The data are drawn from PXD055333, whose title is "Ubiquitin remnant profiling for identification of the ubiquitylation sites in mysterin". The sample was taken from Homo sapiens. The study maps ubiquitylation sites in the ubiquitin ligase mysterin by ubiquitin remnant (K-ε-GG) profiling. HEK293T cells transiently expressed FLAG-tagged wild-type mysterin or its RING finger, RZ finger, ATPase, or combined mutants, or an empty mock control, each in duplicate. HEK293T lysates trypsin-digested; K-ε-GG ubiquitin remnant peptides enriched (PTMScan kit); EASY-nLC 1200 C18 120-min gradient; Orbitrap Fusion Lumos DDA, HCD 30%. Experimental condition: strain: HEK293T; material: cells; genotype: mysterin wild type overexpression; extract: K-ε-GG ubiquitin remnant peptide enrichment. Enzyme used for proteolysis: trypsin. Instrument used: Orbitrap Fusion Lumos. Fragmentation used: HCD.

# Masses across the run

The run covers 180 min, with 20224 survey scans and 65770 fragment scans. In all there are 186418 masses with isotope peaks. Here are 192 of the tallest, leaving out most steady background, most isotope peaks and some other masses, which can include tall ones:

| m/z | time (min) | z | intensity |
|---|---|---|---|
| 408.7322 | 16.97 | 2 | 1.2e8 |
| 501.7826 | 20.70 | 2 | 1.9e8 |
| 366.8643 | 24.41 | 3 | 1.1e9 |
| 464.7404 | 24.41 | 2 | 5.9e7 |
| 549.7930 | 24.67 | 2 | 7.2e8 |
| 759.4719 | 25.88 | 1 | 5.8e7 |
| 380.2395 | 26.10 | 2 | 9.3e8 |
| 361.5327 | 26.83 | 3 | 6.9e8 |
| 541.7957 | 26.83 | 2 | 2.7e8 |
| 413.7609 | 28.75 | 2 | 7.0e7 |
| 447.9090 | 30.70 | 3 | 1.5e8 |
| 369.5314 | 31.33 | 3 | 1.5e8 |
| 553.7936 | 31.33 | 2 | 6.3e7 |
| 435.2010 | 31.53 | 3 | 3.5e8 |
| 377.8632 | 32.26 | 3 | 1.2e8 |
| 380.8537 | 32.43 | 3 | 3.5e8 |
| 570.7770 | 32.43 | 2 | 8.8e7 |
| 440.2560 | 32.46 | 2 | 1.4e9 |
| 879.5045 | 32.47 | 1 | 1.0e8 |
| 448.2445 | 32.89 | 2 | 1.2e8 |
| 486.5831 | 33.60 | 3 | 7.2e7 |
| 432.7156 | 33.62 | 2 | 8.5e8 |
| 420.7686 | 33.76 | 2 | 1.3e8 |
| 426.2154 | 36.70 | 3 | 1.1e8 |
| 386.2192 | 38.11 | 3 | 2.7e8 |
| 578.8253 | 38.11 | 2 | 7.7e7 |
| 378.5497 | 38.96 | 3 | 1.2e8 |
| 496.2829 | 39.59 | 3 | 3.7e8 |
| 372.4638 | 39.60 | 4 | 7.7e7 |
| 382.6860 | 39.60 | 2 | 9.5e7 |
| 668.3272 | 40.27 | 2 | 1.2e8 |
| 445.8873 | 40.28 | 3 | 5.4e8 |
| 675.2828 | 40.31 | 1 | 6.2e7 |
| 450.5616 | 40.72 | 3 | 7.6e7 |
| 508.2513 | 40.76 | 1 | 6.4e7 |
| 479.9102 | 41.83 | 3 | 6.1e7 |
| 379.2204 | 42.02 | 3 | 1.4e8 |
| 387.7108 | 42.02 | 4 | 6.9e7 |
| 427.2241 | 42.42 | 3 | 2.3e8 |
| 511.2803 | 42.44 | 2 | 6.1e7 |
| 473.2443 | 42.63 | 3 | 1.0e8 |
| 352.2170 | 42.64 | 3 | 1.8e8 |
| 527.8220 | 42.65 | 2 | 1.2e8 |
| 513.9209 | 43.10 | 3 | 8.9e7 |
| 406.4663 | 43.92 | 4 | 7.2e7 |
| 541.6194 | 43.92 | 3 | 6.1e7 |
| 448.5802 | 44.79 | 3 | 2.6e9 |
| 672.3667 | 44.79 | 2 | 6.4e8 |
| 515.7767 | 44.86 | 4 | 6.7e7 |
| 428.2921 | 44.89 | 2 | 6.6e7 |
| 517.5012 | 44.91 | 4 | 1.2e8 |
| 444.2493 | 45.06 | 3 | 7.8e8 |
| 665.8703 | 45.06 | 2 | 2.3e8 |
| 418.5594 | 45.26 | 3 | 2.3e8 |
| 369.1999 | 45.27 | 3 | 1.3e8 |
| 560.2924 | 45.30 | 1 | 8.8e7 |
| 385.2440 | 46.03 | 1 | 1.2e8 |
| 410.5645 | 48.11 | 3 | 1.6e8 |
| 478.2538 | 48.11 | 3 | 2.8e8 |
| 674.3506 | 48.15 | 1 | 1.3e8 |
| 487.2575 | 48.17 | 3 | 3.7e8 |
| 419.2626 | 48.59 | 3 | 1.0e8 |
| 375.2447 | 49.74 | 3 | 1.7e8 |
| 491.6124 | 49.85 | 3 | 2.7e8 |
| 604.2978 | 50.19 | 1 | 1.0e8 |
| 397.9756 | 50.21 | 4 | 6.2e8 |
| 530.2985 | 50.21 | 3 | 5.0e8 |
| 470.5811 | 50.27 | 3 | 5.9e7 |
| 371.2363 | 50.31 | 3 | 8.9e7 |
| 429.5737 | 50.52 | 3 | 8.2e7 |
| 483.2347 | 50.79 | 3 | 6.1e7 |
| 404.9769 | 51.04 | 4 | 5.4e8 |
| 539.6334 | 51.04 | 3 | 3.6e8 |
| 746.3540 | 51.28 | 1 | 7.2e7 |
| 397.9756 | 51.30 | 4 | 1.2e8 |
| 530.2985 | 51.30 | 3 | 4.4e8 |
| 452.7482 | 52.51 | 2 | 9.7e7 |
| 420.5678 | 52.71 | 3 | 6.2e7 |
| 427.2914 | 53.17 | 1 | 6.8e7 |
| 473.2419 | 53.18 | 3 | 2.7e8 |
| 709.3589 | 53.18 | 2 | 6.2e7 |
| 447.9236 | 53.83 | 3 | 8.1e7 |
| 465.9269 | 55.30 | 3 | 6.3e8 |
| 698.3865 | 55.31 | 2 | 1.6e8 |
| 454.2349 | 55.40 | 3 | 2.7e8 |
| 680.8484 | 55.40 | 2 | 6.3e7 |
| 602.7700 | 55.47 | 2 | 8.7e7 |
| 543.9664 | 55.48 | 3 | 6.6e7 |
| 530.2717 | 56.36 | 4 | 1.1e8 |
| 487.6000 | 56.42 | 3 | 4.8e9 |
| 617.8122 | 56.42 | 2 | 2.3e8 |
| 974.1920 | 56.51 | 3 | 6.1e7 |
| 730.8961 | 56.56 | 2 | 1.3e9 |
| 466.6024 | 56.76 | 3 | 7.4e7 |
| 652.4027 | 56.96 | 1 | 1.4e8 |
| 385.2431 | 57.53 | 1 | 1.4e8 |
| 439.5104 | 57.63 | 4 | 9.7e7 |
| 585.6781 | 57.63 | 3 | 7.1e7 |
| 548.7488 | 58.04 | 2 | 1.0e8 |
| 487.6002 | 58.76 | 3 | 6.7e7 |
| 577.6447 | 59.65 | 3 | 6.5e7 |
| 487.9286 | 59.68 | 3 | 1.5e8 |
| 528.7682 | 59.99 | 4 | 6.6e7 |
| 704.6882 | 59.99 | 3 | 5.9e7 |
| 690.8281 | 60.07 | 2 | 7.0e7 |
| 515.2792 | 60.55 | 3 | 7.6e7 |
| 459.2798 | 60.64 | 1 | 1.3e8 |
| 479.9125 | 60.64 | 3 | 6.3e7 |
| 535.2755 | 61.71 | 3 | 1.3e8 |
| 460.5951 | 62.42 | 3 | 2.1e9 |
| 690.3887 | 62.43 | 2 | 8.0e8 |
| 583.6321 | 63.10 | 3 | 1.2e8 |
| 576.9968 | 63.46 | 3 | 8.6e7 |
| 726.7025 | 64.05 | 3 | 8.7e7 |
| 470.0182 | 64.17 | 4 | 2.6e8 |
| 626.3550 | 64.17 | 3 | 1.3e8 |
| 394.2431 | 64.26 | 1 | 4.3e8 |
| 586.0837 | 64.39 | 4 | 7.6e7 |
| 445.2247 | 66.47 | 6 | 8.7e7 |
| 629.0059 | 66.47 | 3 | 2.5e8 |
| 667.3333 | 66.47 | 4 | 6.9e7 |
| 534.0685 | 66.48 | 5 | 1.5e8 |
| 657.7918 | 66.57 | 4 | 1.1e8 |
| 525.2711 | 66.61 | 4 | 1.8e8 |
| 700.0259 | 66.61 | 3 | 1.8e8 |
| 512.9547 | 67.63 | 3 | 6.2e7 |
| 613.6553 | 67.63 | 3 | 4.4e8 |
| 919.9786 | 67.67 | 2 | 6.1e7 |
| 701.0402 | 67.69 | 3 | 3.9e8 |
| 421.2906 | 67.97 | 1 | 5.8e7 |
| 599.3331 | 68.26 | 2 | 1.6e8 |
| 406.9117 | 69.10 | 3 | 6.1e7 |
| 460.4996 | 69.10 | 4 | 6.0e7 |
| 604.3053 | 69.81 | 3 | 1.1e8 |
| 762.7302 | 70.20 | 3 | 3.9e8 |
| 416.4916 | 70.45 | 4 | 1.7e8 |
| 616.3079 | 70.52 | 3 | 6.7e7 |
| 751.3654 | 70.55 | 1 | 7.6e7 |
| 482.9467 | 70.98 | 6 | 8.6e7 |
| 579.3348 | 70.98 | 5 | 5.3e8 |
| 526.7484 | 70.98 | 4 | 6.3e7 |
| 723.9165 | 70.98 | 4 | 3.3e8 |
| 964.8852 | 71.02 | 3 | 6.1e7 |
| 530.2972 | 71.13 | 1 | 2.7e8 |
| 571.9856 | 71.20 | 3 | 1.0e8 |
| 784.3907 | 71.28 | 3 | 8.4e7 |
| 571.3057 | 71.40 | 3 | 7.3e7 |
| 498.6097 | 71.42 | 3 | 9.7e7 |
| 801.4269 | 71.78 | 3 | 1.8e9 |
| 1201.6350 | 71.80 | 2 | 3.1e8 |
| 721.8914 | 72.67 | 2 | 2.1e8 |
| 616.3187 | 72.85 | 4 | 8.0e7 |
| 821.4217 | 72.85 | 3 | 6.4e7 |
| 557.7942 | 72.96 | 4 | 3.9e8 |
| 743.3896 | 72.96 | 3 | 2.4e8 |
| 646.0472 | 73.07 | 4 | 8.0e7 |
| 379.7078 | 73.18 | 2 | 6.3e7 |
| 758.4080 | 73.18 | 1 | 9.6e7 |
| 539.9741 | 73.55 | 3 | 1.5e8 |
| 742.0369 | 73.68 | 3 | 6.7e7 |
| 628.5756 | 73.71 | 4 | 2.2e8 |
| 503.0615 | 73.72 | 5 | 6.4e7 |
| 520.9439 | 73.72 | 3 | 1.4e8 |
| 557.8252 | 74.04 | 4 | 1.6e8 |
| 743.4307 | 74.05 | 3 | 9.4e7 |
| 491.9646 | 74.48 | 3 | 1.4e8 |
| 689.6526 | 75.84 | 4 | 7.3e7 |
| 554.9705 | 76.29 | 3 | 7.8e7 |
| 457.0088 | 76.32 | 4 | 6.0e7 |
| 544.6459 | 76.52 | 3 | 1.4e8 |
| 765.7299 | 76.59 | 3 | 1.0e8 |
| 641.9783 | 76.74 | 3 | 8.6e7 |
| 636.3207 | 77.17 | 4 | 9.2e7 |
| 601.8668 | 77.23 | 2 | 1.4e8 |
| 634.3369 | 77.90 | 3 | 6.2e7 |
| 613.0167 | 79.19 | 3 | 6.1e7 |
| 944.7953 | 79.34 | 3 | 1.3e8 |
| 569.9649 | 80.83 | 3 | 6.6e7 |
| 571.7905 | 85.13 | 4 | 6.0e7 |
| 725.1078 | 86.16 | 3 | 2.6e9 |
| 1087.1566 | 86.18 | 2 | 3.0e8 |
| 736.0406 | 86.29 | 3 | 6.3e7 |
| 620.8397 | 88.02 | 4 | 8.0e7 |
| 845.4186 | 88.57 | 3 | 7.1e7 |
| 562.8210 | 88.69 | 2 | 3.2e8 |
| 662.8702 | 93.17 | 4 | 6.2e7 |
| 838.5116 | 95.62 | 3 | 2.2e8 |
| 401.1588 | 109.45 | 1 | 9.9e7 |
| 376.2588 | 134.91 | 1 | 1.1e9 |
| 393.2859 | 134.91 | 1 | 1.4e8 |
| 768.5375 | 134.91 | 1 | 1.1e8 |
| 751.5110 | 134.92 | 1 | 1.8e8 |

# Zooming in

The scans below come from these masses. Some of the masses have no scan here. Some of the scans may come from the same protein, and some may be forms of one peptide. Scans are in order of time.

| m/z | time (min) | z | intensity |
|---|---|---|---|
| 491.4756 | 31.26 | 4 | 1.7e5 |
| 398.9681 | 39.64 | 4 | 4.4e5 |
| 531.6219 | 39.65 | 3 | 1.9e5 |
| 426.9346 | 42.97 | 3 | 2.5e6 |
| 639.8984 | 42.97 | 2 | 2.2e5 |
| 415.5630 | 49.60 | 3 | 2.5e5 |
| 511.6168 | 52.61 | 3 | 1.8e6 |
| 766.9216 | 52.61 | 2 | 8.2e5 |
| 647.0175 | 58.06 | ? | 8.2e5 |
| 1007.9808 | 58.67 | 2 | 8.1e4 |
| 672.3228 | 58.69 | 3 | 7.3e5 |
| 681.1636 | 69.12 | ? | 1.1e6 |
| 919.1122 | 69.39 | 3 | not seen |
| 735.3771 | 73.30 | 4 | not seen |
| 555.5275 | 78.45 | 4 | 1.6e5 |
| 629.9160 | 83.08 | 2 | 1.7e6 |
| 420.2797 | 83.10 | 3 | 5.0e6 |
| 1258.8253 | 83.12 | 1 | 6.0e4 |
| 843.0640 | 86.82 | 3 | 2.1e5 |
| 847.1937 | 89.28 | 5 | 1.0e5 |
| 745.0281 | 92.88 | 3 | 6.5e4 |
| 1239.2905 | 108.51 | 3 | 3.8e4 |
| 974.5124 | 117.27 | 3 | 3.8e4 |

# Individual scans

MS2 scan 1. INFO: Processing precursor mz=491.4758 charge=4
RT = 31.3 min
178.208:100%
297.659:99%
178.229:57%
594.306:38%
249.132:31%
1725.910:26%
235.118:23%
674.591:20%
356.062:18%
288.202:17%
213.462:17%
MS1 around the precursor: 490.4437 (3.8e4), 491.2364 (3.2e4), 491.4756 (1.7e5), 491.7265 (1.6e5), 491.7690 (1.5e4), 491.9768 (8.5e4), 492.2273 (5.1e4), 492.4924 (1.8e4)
Match: AHHK[+114.0429]YSETDADPHNAR [weak, 60%]
Peaks accounted for: 249.132 [y4^2+], 297.659 [y5^2+], 594.306 [y5]

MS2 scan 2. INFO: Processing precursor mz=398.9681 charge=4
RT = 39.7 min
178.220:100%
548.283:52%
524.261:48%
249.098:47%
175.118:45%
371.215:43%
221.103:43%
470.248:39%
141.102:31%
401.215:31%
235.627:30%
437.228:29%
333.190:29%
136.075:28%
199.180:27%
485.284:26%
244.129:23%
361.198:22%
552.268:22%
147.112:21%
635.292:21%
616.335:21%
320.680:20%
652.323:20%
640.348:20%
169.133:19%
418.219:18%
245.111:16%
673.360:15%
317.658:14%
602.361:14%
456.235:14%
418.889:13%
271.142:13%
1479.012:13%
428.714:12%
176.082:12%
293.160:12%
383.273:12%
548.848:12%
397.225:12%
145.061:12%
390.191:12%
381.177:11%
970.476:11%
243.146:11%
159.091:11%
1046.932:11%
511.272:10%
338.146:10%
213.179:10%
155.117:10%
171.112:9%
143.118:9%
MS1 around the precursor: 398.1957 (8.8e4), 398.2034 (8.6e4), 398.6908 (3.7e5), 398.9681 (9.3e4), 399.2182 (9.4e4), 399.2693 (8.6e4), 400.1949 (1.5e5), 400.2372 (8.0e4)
Match: LLGPK[+114.0429]NSEGLHSAR [very strong, 99%]
Peaks accounted for: 175.118 [y1], 199.180 [a2], 235.627 [y4^2+], 320.680 [y6^2+], 333.190 [y3], 428.714 [y8^2+], 437.228 [y11^3+], 456.235 [y12^3+], 470.248 [y4], 640.348 [y6], 970.476 [y9]

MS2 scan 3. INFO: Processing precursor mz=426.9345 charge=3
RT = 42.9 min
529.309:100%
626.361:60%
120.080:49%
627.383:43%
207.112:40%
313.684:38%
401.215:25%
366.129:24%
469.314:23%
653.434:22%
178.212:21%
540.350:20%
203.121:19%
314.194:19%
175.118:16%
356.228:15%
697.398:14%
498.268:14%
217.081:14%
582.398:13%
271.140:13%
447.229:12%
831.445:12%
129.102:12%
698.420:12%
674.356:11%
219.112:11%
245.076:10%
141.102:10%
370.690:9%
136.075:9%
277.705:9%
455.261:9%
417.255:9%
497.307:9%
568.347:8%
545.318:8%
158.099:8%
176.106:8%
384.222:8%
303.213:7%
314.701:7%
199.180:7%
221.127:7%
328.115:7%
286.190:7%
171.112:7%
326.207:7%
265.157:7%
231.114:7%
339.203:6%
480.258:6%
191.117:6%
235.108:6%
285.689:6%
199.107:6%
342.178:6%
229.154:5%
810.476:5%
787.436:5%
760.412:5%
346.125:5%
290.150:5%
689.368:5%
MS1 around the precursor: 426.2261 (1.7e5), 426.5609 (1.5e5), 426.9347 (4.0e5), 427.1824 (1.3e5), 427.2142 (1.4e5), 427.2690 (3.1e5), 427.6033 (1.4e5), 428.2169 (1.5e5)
Match: IK[+114.0429]IIAPPERK [very strong, 99%]
Peaks accounted for: 129.102 [y1-18], 265.157 [y4^2+], 286.190 [y2-17], 303.213 [y2], 313.684 [y5^2+], 339.203 [b2-17], 356.228 [b2], 469.314 [b3], 480.258 [int. PPER], 529.309 [y4], 540.350 [int. K[+114.0429]IIA], 582.398 [b4], 626.361 [y5], 653.434 [b5], 697.398 [y6], 810.476 [y7]

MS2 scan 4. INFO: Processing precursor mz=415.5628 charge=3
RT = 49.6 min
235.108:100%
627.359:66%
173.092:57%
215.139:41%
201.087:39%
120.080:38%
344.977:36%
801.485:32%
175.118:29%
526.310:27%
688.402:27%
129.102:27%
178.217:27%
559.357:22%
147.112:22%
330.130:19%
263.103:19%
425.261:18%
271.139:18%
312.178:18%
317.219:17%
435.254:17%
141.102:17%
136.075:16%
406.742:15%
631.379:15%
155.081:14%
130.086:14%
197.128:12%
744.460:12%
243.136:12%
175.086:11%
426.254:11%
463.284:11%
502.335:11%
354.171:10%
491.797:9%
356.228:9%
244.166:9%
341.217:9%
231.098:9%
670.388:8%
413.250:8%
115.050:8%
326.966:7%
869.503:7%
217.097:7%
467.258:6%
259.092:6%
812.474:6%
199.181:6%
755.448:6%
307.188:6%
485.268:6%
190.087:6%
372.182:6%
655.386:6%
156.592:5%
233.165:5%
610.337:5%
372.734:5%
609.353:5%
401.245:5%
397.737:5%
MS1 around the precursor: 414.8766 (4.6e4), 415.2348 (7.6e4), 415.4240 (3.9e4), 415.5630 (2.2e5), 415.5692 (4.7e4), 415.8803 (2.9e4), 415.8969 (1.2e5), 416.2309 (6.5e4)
Match: DFLK[+114.0429]TTLHR [very strong, 99%]
Peaks accounted for: 120.080 [imm(F)], 156.592 [y2^2+], 175.118 [y1], 235.108 [a2], 263.103 [b2], 312.178 [y2], 425.261 [y3], 426.254 [y6-18^2+], 435.254 [y6^2+], 467.258 [b7^2+], 491.797 [y7^2+], 526.310 [y4], 609.353 [y5-18], 610.337 [y5-17], 627.359 [y5], 869.503 [y6]

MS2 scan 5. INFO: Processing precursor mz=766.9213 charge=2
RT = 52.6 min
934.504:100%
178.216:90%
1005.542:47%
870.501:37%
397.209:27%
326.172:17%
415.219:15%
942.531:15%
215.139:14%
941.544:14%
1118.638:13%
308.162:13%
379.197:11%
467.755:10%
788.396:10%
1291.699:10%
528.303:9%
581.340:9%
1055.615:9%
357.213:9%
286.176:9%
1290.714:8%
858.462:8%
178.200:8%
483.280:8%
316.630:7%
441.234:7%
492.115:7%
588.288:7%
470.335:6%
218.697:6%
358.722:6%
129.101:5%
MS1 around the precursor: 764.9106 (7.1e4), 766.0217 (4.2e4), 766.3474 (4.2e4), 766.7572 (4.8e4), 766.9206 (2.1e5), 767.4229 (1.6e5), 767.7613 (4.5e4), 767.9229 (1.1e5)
Match: EITALAPSTM[+15.9949]K[+114.0429]IK [strong, 85%]
Peaks accounted for: 129.101 [y1-18], 215.139 [a2], 286.176 [int. ITA], 326.172 [b3-18], 357.213 [int. TALA], 397.209 [b4-18], 415.219 [b4], 467.755 [y7^2+], 528.303 [b5], 788.396 [int. PSTM[+15.9949]K[+114.0429]I], 870.501 [y7-64], 934.504 [y7], 941.544 [y8-64], 1005.542 [y8], 1290.714 [y11]

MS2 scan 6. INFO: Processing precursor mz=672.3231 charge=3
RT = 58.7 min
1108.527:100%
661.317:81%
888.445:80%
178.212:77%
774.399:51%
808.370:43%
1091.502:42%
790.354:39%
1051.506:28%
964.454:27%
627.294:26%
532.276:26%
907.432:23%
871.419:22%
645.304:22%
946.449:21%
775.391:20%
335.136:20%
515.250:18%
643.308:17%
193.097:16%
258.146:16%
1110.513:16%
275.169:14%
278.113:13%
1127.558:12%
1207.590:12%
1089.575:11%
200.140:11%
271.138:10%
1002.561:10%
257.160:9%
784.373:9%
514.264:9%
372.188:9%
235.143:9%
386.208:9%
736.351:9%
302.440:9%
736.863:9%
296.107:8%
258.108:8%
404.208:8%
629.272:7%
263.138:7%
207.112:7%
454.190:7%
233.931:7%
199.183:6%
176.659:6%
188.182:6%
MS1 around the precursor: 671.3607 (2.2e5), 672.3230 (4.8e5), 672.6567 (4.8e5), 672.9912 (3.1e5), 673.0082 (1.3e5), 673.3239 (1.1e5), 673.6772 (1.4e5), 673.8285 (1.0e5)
Match: EK[+114.0429]LC[+57.0215]YVGYNIEQEQK [very strong, 99%]
Peaks accounted for: 235.143 [int. YV-28], 257.160 [y2-18], 258.108 [int. EQ], 258.146 [y2-17], 263.138 [int. YV], 275.169 [y2], 278.113 [int. YN], 335.136 [int. GYN], 372.188 [b2], 386.208 [y3-18], 404.208 [y3], 514.264 [y4-18], 515.250 [y4-17], 532.276 [y4], 627.294 [b4-18], 643.308 [y5-18], 645.304 [b4], 661.317 [y5], 774.399 [y6], 790.354 [b5-18], 808.370 [b5], 871.419 [y7-17], 888.445 [y7], 907.432 [b6], 946.449 [b7-18], 964.454 [b7], 1051.506 [y8], 1091.502 [y9-17], 1108.527 [y9], 1207.590 [y10]

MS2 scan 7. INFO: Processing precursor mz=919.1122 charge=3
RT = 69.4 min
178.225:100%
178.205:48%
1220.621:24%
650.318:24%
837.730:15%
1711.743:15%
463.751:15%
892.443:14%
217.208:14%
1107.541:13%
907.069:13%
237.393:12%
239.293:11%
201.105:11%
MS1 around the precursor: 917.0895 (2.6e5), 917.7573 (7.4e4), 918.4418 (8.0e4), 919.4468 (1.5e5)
Match: VEPMTYLGSSQNEVLNTK[+114.0429]PDYQK [weak, 60%]
Peaks accounted for: 650.318 [y5], 892.443 [y6], 1107.541 [y8], 1220.621 [y9]

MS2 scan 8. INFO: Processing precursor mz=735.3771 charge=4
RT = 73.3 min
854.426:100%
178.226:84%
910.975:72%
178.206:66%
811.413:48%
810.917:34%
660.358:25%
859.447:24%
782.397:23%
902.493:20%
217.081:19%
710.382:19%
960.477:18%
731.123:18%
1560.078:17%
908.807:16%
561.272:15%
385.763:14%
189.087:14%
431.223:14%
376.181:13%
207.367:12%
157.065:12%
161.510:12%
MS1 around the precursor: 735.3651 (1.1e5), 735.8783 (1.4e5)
Match: SEFYK[+114.0429]HIVLSGGSTMYPGLPSRLER [strong, 90%]
Peaks accounted for: 189.087 [a2], 217.081 [b2], 376.181 [b5-18^2+], 710.382 [y12^2+], 731.123 [prec-17^4+], 782.397 [y14^2+], 810.917 [b14^2+], 811.413 [b14^2+ 13C], 854.426 [y16^2+], 910.975 [y17^2+]

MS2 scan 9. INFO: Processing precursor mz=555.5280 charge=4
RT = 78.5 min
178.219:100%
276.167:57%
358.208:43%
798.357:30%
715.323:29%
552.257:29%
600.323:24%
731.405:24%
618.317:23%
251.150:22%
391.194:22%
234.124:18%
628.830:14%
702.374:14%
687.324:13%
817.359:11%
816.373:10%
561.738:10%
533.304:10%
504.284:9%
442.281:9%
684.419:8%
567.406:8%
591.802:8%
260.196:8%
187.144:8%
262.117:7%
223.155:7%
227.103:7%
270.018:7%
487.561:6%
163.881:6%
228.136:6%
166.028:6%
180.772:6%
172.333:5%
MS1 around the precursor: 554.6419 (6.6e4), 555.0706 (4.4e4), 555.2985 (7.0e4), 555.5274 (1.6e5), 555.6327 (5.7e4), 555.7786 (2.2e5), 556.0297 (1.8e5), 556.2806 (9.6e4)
Match: HLWDYTFGPEK[+114.0429]LNIDTR [very strong, 99%]
Peaks accounted for: 223.155 [a2], 227.103 [int. PE], 228.136 [int. LN], 251.150 [b2], 276.167 [y2], 391.194 [y3], 504.284 [y4], 552.257 [b4], 591.802 [y9-17^2+], 600.323 [y9^2+], 618.317 [y5], 628.830 [y10^2+], 687.324 [a5], 702.374 [y11^2+], 715.323 [b5], 731.405 [y6], 798.357 [b6-18], 816.373 [b6]

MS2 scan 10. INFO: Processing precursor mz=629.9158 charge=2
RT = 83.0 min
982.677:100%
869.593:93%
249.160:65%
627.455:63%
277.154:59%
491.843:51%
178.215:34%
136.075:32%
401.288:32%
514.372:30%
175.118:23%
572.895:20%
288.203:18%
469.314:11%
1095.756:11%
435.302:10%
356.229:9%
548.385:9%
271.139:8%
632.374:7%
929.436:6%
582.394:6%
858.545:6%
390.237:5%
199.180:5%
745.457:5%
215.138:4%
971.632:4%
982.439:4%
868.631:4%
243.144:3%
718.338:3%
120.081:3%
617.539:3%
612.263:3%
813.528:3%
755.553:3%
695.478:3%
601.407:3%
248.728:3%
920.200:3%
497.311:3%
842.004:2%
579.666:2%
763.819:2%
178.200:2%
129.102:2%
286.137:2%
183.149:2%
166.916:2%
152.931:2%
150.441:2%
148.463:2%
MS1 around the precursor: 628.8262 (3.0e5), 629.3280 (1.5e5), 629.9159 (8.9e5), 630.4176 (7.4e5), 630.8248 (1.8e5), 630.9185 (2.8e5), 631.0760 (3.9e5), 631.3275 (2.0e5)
Match: YLIK[+114.0429]LLLLR [very strong, 99%]
Peaks accounted for: 136.075 [imm(Y)], 175.118 [y1], 249.160 [a2], 277.154 [b2], 288.203 [y2], 356.229 [int. IK[+114.0429]], 390.237 [b3], 401.288 [y3], 435.302 [y6^2+], 469.314 [int. LIK[+114.0429]], 491.843 [y7^2+], 514.372 [y4], 548.385 [y8^2+], 582.394 [int. LIK[+114.0429]L], 627.455 [y5], 632.374 [b4], 745.457 [b5], 858.545 [b6], 869.593 [y6], 971.632 [b7], 982.677 [y7], 1095.756 [y8]

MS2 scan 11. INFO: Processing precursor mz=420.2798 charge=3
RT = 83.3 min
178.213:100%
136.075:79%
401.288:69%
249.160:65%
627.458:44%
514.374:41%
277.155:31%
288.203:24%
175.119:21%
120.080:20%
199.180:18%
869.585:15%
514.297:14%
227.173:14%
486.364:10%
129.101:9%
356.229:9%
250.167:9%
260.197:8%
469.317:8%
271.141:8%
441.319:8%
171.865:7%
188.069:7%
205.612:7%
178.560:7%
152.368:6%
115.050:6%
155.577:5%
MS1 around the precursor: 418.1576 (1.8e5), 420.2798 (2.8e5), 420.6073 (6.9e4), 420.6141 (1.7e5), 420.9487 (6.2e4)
The same neutral mass as scan 10, at another charge and at about the same time. Recurring here: that scan's b2, y1, y2, y3, y4, y5 and y6.
Match: YLIK[+114.0429]LLLLR [very strong, 99%]
Peaks accounted for: 136.075 [imm(Y)], 175.119 [y1], 199.180 [int. LI-28], 227.173 [int. LI], 249.160 [a2], 277.155 [b2], 288.203 [y2], 356.229 [int. IK[+114.0429]], 401.288 [y3], 469.317 [int. LIK[+114.0429]], 514.374 [y4], 627.458 [y5], 869.585 [y6]

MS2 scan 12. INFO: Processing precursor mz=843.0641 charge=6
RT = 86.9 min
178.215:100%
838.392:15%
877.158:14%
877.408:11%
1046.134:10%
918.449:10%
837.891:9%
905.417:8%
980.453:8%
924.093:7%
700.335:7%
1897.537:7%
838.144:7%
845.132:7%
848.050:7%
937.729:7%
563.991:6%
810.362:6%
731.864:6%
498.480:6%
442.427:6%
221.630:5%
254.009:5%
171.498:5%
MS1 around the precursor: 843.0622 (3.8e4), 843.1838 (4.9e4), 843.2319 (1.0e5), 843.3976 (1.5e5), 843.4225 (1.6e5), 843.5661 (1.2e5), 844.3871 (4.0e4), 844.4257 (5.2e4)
Match: unassigned

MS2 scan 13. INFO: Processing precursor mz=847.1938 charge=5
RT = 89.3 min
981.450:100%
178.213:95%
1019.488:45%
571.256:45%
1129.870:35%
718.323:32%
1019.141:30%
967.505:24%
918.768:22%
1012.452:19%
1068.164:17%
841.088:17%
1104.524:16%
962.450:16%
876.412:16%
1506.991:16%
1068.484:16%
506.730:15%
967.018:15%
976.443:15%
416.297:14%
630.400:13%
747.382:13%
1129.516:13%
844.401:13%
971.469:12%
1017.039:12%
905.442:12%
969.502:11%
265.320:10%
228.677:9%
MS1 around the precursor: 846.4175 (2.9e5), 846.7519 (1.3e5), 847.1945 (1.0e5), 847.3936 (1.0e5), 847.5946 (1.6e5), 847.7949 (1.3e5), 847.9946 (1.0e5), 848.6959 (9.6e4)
Match: C[+57.0215]PEALFQPSFLGMESC[+57.0215]GIHETTFNSIMK[+114.0429]C[+57.0215]DVDIRK [strong, 90%]
Peaks accounted for: 416.297 [y3], 571.256 [b5], 630.400 [y5], 718.323 [b6], 905.442 [y7], 918.768 [y22^3+], 962.450 [y23^3+], 971.469 [y15^2+], 981.450 [y24^3+], 1012.452 [b9-18], 1019.141 [y25^3+], 1068.164 [y26^3+], 1104.524 [y17^2+], 1129.516 [y28^3+]

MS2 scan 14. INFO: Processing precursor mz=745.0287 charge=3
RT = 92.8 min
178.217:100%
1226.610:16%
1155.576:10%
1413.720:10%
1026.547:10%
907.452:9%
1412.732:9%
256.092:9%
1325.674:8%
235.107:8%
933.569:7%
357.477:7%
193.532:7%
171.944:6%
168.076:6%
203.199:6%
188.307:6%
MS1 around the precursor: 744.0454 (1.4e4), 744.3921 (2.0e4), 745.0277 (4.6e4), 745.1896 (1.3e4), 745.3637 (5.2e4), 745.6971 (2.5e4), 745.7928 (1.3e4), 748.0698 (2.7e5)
Match: ASDFSLEASVAEMK[+114.0429]EYITK [strong, 85%]
Peaks accounted for: 256.092 [b3-18], 1026.547 [y7], 1155.576 [y8], 1226.610 [y9], 1325.674 [y10], 1412.732 [y11]

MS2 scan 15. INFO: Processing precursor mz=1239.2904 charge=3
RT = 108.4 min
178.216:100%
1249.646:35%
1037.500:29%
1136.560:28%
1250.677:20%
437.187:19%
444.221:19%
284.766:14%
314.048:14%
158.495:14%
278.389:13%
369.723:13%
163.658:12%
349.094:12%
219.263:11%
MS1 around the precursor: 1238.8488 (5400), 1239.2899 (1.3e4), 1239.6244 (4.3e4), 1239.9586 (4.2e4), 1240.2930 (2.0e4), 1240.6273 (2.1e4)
Match: LC[+57.0215]YVGYNIEQEQK[+114.0429]LALETTVLVESYTLPDGR [weak, 60%]
Peaks accounted for: 437.187 [b3], 444.221 [y4], 1037.500 [y9], 1136.560 [y10], 1249.646 [y11]

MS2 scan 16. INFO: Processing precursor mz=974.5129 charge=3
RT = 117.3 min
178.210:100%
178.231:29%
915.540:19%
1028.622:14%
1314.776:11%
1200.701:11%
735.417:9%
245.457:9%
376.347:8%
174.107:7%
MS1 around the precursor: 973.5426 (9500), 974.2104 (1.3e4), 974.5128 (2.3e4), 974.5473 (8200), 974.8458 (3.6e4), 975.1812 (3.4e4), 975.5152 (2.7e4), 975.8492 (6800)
Match: AVSGASAGDYSDAIETLLTAIAVIK[+114.0429]QSR [weak, 60%]
Peaks accounted for: 915.540 [y7], 1028.622 [y8], 1200.701 [y10]

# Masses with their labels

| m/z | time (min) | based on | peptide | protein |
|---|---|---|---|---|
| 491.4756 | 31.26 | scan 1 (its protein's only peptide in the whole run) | AHHK[+114.0429]YSETDADPHNAR (uncertain) | SCD5, if the peptide is right (rests on one peptide) |
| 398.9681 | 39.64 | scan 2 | LLGPK[+114.0429]NSEGLHSAR | PLA2G4A |
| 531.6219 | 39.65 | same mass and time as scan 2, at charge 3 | LLGPK[+114.0429]NSEGLHSAR | PLA2G4A |
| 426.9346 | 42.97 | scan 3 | IK[+114.0429]IIAPPERK | ACTG1 (or a close relative) |
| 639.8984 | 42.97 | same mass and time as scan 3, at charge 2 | IK[+114.0429]IIAPPERK | ACTG1 (or a close relative) |
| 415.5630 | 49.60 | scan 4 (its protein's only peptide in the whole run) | DFLK[+114.0429]TTLHR | PPP2R5C (rests on one peptide) |
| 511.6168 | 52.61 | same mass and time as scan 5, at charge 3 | EITALAPSTM[+15.9949]K[+114.0429]IK | ACTG1 (or a close relative) |
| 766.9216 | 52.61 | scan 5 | EITALAPSTM[+15.9949]K[+114.0429]IK | ACTG1 (or a close relative) |
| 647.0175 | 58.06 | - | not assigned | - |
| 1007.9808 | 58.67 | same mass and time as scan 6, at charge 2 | EK[+114.0429]LC[+57.0215]YVGYNIEQEQK | ACTR2 |
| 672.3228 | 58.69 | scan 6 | EK[+114.0429]LC[+57.0215]YVGYNIEQEQK | ACTR2 |
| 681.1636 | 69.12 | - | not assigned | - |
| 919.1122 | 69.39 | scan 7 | VEPMTYLGSSQNEVLNTK[+114.0429]PDYQK (uncertain) | DSN1, if the peptide is right |
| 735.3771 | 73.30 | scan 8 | SEFYK[+114.0429]HIVLSGGSTMYPGLPSRLER | ACTR2 |
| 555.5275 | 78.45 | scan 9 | HLWDYTFGPEK[+114.0429]LNIDTR | ACTR2 |
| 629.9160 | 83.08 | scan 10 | YLIK[+114.0429]LLLLR | ACTR2 |
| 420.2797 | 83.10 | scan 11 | YLIK[+114.0429]LLLLR | ACTR2 |
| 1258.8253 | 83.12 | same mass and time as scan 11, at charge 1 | YLIK[+114.0429]LLLLR | ACTR2 |
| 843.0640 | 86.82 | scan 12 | not assigned | - |
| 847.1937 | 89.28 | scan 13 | C[+57.0215]PEALFQPSFLGMESC[+57.0215]GIHETTFNSIMK[+114.0429]C[+57.0215]DVDIRK | ACTG1 (or a close relative) |
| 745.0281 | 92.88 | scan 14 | ASDFSLEASVAEMK[+114.0429]EYITK | DSN1 |
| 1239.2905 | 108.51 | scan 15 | LC[+57.0215]YVGYNIEQEQK[+114.0429]LALETTVLVESYTLPDGR (uncertain) | ACTR2, if the peptide is right |
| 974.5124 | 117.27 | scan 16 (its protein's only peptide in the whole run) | AVSGASAGDYSDAIETLLTAIAVIK[+114.0429]QSR (uncertain) | CPSF7, if the peptide is right (rests on one peptide) |

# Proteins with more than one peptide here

- Scans 3, 5 and 13: 3 peptides of Actin, cytoplasmic 2 (ACTG1, P63261). These scans cover residues 257-291 and 316-336 of its 375 residues. Each could also come from a close relative.
- Scans 6, 8, 9, 10 and 11: 4 peptides of Actin-related protein 2 (ACTR2, P61160). These scans cover residues 87-103, 192-200, 218-232 and 295-319 of its 394 residues. Scan 15 may belong here too.